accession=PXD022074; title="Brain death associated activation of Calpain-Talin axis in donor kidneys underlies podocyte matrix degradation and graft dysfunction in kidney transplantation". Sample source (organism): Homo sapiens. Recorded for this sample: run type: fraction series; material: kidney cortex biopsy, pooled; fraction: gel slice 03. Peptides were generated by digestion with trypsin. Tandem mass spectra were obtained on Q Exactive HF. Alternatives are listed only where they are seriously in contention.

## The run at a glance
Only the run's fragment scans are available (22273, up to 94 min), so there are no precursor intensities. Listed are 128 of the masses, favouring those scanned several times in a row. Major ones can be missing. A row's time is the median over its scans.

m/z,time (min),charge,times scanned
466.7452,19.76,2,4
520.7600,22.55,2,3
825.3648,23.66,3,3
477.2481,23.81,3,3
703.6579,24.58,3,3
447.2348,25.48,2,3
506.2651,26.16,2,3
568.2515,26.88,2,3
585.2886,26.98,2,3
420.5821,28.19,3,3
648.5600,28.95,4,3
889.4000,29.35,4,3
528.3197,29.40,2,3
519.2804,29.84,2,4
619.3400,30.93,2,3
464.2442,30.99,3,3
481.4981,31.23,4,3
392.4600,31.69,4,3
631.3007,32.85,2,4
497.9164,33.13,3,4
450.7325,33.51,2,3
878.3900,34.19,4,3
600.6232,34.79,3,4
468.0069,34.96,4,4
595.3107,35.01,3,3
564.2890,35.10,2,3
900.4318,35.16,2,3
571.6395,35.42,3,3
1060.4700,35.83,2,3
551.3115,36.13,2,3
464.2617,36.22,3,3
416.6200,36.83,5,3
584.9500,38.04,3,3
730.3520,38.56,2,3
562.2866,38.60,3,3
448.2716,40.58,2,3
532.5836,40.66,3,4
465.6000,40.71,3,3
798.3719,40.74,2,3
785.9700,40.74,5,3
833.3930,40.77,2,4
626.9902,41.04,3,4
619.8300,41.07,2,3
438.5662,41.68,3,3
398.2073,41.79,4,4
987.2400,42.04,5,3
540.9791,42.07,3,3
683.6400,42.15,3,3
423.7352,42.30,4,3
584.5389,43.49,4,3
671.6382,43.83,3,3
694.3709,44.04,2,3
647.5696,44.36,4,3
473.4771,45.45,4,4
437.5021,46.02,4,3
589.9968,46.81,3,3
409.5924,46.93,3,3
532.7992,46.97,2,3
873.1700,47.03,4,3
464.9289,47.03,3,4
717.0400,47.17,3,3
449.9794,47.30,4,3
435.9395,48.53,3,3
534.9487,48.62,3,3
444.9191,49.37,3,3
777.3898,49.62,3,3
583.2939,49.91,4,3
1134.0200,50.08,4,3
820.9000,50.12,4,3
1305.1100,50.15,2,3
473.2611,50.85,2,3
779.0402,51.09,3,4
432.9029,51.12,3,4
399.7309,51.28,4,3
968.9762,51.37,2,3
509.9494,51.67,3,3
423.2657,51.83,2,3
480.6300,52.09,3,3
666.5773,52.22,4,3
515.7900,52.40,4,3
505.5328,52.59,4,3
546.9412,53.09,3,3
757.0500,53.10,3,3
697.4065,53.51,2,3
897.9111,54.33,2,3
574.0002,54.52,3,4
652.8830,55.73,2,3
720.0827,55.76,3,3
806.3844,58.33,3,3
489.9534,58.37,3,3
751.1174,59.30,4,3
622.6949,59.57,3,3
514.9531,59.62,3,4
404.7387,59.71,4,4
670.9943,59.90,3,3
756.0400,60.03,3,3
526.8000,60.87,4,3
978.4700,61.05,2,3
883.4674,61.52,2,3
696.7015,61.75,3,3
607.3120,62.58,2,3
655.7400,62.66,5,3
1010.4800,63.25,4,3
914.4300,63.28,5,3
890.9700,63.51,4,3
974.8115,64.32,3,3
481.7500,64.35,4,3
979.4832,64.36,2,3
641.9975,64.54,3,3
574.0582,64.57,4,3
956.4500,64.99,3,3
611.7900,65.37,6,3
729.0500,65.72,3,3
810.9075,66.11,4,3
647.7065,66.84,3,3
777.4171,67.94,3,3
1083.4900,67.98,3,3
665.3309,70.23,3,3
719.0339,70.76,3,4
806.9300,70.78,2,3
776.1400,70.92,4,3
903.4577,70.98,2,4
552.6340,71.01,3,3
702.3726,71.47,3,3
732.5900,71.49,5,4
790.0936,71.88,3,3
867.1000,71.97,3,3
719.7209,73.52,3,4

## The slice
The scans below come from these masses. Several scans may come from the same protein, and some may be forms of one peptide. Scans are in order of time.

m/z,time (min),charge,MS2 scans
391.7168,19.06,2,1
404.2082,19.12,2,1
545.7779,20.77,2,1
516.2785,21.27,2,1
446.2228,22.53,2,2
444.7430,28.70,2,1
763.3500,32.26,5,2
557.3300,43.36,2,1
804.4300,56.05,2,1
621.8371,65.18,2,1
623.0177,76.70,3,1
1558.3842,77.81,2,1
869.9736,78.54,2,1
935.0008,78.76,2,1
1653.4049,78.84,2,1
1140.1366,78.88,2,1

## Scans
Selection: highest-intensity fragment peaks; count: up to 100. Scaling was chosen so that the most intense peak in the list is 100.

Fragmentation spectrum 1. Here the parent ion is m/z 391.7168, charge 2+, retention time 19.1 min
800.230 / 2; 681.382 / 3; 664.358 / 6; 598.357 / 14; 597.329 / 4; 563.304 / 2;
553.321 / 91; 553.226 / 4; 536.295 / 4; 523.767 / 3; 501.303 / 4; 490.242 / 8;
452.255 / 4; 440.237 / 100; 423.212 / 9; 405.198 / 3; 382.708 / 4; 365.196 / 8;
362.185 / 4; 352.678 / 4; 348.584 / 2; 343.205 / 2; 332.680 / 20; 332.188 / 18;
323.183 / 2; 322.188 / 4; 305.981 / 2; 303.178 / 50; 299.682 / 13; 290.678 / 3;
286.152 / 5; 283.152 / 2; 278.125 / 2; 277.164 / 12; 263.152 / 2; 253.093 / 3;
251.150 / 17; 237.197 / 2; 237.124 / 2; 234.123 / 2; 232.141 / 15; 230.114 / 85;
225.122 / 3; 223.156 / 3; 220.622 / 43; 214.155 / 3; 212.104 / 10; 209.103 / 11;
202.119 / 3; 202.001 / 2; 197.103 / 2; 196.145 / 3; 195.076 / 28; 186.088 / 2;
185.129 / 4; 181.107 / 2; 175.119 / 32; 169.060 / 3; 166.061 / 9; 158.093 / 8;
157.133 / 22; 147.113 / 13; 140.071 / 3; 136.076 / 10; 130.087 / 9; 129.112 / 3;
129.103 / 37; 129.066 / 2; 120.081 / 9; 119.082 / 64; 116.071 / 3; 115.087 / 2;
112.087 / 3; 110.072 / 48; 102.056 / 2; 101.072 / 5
Explained peaks: 175.119 -> y1 +R | 440.237 -> y3 +QH | 553.321 -> y4 +L | 277.164 -> y4^2 | 129.066 -> b2 +GA | 230.114 -> b3 +T | 158.093 -> y1-17 | 423.212 -> y3-17 | 536.295 -> y4-17 | 212.104 -> b3-18 | 101.072 -> a2 | 202.119 -> a3 | 382.708 -> precursor-18^2 | 110.072 -> H immonium | 112.087 -> R-17 immonium | 129.112 -> R immonium
Ranking:
* GATLQHR 35%
* GATLHQR 30%
* something else 35%
The order of two neighbouring residues is in doubt.

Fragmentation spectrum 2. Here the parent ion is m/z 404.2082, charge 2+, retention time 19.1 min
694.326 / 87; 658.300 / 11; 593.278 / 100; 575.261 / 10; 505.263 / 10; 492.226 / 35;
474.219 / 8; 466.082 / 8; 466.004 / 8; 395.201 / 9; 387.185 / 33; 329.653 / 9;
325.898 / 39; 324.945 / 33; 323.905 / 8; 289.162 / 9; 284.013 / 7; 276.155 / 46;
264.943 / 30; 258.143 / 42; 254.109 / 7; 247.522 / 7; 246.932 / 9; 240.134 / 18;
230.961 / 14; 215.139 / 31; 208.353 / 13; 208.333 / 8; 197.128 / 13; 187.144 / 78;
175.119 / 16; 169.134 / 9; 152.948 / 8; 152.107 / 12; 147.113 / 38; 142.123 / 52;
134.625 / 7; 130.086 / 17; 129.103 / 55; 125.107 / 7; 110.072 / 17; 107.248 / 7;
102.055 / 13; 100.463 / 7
Explained peaks: 147.113 -> y1 +K | 276.155 -> y2 +E | 492.226 -> y4 +SE | 593.278 -> y5 +T | 694.326 -> y6 +T | 215.139 -> b2 +LT | 129.103 -> y1-18 | 130.086 -> y1-17 | 258.143 -> y2-18 | 387.185 -> y3-18 | 474.219 -> y4-18 | 575.261 -> y5-18 | 197.128 -> b2-18 | 187.144 -> a2 | 395.201 -> precursor-18^2 | 102.055 -> E immonium
Ranking:
* LTTSEEK 99%

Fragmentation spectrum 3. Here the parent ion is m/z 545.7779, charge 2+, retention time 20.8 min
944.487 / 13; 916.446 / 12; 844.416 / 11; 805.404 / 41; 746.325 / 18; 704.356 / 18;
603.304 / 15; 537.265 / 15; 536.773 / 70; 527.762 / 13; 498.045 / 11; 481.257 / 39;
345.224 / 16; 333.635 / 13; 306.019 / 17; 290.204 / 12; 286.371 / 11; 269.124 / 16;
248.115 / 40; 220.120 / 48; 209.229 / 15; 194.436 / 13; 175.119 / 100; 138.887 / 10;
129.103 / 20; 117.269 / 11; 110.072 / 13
Explained peaks: 175.119 -> y1 +R | 345.224 -> y3 +VA | 603.304 -> y5 +EE | 704.356 -> y6 +T | 805.404 -> y7 +T | 481.257 -> y8^2 +R | 746.325 -> b6 | 916.446 -> b8 +VA | 944.487 -> y8-17 | 269.124 -> b2-17 | 536.773 -> precursor-18^2 | 537.265 -> precursor-17^2
Ranking:
* ERTTEEVAR 99%

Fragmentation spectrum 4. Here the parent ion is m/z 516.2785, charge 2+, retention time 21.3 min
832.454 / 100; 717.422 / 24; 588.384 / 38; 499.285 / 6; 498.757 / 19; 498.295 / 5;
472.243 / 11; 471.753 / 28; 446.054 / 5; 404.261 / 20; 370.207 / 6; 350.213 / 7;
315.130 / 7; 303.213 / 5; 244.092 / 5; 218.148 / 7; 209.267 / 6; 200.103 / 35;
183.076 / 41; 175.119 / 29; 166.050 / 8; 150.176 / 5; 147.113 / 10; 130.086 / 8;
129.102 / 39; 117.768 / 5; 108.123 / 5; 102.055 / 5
Explained peaks: 175.119 -> y1 +R | 303.213 -> y2 +K | 404.261 -> y3 +T | 588.384 -> y5 +AL | 717.422 -> y6 +E | 832.454 -> y7 +D | 200.103 -> b2 +AQ | 315.130 -> b3 +D | 350.213 -> y6-18^2 | 471.753 -> y8-18^2 | 472.243 -> y8-17^2 | 183.076 -> b2-17 | 244.092 -> internal QD | 102.055 -> E immonium
Ranking:
* AQDEALTKR 99%

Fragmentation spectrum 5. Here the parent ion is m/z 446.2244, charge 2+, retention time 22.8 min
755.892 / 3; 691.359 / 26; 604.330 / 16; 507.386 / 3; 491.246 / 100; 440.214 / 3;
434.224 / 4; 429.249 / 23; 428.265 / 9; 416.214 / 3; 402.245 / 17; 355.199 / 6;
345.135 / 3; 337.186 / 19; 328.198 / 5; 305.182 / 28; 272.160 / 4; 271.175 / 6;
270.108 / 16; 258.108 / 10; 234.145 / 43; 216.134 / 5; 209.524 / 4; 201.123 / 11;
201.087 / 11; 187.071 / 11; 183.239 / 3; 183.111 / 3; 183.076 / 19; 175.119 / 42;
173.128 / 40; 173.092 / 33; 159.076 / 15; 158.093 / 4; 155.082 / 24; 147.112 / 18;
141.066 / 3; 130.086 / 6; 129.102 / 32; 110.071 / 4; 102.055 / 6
Explained peaks: 147.112 -> y1 +K | 234.145 -> y2 +S | 305.182 -> y3 +A | 434.224 -> y4 +E | 491.246 -> y5 +G | 604.330 -> y6 +L | 691.359 -> y7 +S | 201.087 -> b2 +EA | 129.102 -> y1-18 | 130.086 -> y1-17 | 216.134 -> y2-18 | 416.214 -> y4-18 | 183.076 -> b2-18 | 270.108 -> b3-18 | 440.214 -> b5-18 | 102.055 -> a1 | 173.092 -> a2 | 141.066 -> internal AS-18 | 159.076 -> internal AS | 173.128 -> internal SL-28 | 183.111 -> internal SL-18 | 187.071 -> internal GE | 201.123 -> internal SL | 258.108 -> internal GEA | 272.160 -> internal ASL
Ranking:
* EASLGEASK 99%

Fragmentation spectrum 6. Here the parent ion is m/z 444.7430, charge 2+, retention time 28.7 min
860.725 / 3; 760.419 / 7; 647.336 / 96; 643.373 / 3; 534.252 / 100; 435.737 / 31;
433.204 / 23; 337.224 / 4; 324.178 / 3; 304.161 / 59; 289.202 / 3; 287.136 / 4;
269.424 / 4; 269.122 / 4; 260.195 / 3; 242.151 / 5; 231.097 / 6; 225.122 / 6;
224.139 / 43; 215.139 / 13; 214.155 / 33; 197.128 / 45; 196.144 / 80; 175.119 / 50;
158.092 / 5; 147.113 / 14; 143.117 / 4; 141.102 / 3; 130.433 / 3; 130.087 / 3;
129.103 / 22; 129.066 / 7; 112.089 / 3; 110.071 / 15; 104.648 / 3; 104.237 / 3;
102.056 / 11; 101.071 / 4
Explained peaks: 175.119 -> y1 +R | 304.161 -> y2 +E | 433.204 -> y3 +E | 534.252 -> y4 +T | 647.336 -> y5 +I | 760.419 -> y6 +L | 242.151 -> b2 +QL | 158.092 -> y1-17 | 287.136 -> y2-17 | 224.139 -> b2-18 | 225.122 -> b2-17 | 337.224 -> b3-18 | 101.071 -> a1 | 214.155 -> a2 | 435.737 -> precursor-18^2 | 197.128 -> internal IT-18 | 215.139 -> internal IT | 231.097 -> internal TE | 102.056 -> E immonium
Ranking:
* QLITEER 99%

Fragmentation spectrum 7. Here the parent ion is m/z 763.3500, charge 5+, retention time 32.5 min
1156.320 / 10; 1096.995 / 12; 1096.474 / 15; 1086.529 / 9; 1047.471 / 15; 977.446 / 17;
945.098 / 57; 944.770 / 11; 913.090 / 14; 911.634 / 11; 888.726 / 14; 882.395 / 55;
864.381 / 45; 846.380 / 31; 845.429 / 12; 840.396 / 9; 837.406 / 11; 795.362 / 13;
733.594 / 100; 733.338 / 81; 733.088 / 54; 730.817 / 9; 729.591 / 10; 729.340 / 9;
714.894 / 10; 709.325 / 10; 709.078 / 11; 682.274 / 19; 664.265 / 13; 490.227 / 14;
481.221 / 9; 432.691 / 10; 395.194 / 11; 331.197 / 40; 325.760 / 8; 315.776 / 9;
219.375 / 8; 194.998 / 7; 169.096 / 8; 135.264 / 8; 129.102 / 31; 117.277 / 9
Explained peaks: none
Ranking: no reliable match

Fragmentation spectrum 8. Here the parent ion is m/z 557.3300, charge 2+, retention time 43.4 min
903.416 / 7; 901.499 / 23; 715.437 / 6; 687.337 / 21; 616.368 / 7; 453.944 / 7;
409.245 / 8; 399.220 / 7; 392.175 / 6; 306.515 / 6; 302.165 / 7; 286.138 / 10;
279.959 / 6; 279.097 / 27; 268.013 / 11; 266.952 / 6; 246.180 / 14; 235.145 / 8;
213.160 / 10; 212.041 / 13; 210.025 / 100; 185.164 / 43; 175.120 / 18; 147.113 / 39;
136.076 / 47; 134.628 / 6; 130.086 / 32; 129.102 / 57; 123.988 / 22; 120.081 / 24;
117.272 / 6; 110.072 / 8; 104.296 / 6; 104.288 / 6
Explained peaks: 147.113 -> y1 +K | 246.180 -> y2 +V | 616.368 -> y5 +IEQ | 715.437 -> y6 +V | 901.499 -> y8 +DA | 213.160 -> b2 +IV | 399.220 -> b4 +DA | 129.102 -> y1-18 | 130.086 -> y1-17 | 185.164 -> a2 | 286.138 -> internal VDA
Ranking:
* IVDAVIEQVK 99%

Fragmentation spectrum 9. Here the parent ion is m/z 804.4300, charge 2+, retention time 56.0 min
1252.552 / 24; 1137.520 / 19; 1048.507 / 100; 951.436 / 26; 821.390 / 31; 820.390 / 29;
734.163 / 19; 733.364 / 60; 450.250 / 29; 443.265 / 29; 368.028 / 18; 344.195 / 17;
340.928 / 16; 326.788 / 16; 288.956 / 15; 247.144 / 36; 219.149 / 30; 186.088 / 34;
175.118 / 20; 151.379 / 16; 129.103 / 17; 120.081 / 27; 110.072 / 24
Explained peaks: none
Ranking: no confident match

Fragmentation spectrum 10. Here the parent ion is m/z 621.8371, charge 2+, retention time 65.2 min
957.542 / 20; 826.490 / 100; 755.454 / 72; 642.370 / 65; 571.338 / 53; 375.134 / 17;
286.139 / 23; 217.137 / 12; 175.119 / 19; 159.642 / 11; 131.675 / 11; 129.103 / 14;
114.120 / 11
Explained peaks: 175.119 -> y1 +R | 571.338 -> y4 +PWI | 642.370 -> y5 +A | 755.454 -> y6 +I | 826.490 -> y7 +A | 957.542 -> y8 +M | 286.139 -> b3 +GDI
Ranking:
* GDIMAIAPWIR 99%

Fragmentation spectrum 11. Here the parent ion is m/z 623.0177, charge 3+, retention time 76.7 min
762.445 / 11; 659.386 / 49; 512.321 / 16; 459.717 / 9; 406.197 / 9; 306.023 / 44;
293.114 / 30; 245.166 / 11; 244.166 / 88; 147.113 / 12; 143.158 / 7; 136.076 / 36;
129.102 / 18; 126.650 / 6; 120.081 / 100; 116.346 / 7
Explained peaks: 147.113 -> y1 +K | 244.166 -> y2 +P | 762.445 -> y6 | 512.321 -> b5 | 659.386 -> b6 +F | 129.102 -> y1-18 | 120.081 -> b2-18^2 | 293.114 -> internal YE | 406.197 -> internal YEI | 136.076 -> Y immonium
Ranking:
* KQLAAFLEGFYEIIPK 90%

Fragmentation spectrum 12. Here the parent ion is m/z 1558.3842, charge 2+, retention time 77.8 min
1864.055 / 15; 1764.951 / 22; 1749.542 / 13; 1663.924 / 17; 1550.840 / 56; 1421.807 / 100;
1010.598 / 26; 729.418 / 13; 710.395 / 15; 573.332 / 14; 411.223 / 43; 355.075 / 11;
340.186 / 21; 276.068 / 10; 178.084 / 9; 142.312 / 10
Explained peaks: 573.332 -> y5 | 729.418 -> y7 +GV | 1010.598 -> y10 +PAL | 1421.807 -> y15 | 1550.840 -> y16 +E | 1663.924 -> y17 +I | 1764.951 -> y18 +T | 1864.055 -> y19 +V | 340.186 -> internal PLE | 411.223 -> internal PLEA
Ranking:
* VLGSSVPLEASVLVTIEPAGSVPALGVTPTVR 90%

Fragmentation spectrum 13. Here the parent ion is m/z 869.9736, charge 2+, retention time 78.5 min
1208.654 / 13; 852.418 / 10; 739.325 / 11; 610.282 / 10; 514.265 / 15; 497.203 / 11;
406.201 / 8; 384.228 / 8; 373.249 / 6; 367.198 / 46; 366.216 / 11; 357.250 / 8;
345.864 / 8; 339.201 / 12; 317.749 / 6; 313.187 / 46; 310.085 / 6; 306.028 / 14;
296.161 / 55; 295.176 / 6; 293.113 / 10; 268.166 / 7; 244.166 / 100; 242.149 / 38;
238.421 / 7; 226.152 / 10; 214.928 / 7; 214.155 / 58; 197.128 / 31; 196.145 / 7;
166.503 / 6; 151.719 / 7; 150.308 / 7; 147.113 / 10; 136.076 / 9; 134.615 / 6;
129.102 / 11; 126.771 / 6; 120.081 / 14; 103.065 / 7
Compared with scan 11, the neutral mass is about 128.10 Da lighter. The peaks in common include scan 11's y1 and y2. Moved by the same mass: scan 11's b5 to 384.228 (b4 here).
Explained peaks: 147.113 -> y1 +K | 244.166 -> y2 +P | 357.250 -> y3 +I | 1208.654 -> y10 | 242.149 -> b2 +QL | 313.187 -> b3 +A | 384.228 -> b4 +A | 129.102 -> y1-18 | 295.176 -> b3-18 | 296.161 -> b3-17 | 366.216 -> b4-18 | 367.198 -> b4-17 | 514.265 -> b5-17 | 214.155 -> a2 | 293.113 -> internal YE | 497.203 -> internal EGFY | 120.081 -> F immonium | 136.076 -> Y immonium
Ranking:
* QLAAFLEGFYEIIPK 99%

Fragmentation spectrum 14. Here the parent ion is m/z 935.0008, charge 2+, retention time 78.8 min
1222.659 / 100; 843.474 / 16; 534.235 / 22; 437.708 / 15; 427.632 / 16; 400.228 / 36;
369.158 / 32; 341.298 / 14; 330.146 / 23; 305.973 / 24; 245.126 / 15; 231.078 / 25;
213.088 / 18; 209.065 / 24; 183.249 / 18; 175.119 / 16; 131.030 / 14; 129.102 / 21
Explained peaks: 175.119 -> y1 +R | 400.228 -> y3 +PQ | 231.078 -> b2 +[Acetyl]-GM | 330.146 -> b3 +V | 534.235 -> b5 +FG
Ranking:
* [Acetyl]-GMVFGIPDGVLELVPQR 35%
* something else 65%

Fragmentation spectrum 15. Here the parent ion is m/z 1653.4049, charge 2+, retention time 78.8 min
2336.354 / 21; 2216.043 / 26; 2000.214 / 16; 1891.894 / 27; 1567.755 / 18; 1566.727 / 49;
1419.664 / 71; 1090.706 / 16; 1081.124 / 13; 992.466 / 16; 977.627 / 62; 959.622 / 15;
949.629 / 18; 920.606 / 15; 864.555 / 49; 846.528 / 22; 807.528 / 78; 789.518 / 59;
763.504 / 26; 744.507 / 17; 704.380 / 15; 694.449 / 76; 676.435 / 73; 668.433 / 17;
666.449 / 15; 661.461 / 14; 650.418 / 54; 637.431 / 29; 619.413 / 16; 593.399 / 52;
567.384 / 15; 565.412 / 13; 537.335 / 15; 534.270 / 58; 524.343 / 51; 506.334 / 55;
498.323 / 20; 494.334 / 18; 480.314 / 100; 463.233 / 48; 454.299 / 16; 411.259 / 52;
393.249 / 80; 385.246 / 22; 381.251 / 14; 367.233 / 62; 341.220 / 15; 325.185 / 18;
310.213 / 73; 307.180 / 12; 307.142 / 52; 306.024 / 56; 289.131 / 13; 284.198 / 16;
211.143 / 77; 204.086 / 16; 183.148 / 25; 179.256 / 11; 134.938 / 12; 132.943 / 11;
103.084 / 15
Explained peaks: 307.142 -> y2 +C[Carbamidomethyl]K | 463.233 -> y4 +GV | 534.270 -> y5 +A | 704.380 -> y7 +AV | 992.466 -> y9 +C[Carbamidomethyl]Q | 1419.664 -> y14 | 1566.727 -> y15 +F | 1891.894 -> y18 +PID | 2216.043 -> y21 +PNL | 284.198 -> b3 +GLL | 381.251 -> b4 +P | 494.334 -> b5 +L | 593.399 -> b6 +V | 694.449 -> b7 +T | 807.528 -> b8 +I | 920.606 -> b9 +L | 977.627 -> b10 +G | 1090.706 -> b11 +L | 289.131 -> y2-18 | 676.435 -> b7-18 | 789.518 -> b8-18 | 959.622 -> b10-18 | 666.449 -> a7 | 183.148 -> internal LP-28 | 211.143 -> internal LP | 310.213 -> internal PLV | 325.185 -> internal LPN | 385.246 -> internal TILG | 411.259 -> internal PLVT | 524.343 -> internal PLVTI
Ranking:
* GLLPLVTILGLPNLPIDFPTSAAC[Carbamidomethyl]QAVAGVC[Carbamidomethyl]K 99%

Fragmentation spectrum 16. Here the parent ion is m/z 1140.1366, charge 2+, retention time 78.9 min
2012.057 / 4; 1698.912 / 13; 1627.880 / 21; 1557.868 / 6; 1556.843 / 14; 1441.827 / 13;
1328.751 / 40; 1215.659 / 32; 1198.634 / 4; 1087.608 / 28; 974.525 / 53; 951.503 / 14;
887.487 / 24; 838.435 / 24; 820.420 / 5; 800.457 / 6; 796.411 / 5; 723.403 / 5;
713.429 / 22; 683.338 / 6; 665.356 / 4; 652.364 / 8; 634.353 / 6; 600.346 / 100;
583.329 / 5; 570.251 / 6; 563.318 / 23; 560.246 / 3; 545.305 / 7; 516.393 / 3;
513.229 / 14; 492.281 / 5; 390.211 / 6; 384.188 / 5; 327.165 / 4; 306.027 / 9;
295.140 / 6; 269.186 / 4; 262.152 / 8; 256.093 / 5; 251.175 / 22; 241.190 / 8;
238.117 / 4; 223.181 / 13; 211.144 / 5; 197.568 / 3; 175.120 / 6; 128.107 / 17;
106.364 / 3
Explained peaks: 175.120 -> y1 +R | 262.152 -> y2 +S | 390.211 -> y3 +Q | 600.346 -> y5 +PL | 713.429 -> y6 +L | 800.457 -> y7 +S | 887.487 -> y8 +S | 974.525 -> y9 +S | 1087.608 -> y10 +L | 1215.659 -> y11 +Q | 1328.751 -> y12 +L | 1441.827 -> y13 +I | 1556.843 -> y14 +D | 1627.880 -> y15 +A | 1698.912 -> y16 +A | 269.186 -> b2 +[Acetyl]-LL | 652.364 -> b7 | 723.403 -> b8 +A | 838.435 -> b9 +D | 951.503 -> b10 +I | 583.329 -> y5-17 | 1198.634 -> y11-17 | 251.175 -> b2-18 | 492.281 -> b5-18 | 563.318 -> b6-18 | 634.353 -> b7-18 | 820.420 -> b9-18 | 128.107 -> a1 | 241.190 -> a2 | 211.144 -> internal LP | 327.165 -> internal PSAA | 513.229 -> internal PSAAAD
Ranking:
* [Acetyl]-LLGPSAAADILQLSSSLPLQSR 75%
* something else 25%

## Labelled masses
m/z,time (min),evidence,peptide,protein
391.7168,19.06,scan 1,GATLQHR (only a guess),"ATG2B, if the peptide is right"
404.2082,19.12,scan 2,LTTSEEK,HUWE1
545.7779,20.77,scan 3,ERTTEEVAR,NES
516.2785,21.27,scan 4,AQDEALTKR,CGNL1
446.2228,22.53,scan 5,EASLGEASK,SPTBN1
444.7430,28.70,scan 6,QLITEER,DPP4
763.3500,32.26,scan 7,unknown,-
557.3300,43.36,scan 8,IVDAVIEQVK,AKAP13
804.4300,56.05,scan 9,unknown,-
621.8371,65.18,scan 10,GDIMAIAPWIR,SLC23A1
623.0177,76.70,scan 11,KQLAAFLEGFYEIIPK,HUWE1
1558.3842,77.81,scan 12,VLGSSVPLEASVLVTIEPAGSVPALGVTPTVR,HSPG2
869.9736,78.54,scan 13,QLAAFLEGFYEIIPK,HUWE1
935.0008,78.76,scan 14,[Acetyl]-GMVFGIPDGVLELVPQR (only a guess),"HSPG2, if the peptide is right"
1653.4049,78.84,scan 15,GLLPLVTILGLPNLPIDFPTSAAC[Carbamidomethyl]QAVAGVC[Carbamidomethyl]K,HUWE1
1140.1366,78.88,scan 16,[Acetyl]-LLGPSAAADILQLSSSLPLQSR (uncertain),"HUWE1, if the peptide is right"

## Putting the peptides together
- Scans 2, 11, 13 and 15: 4 peptides of E3 ubiquitin-protein ligase HUWE1 (HUWE1, Q7Z6Z7). These scans cover residues 798-829, 3245-3251 and 4221-4236 of its 4374 residues. Scan 16 may belong here too.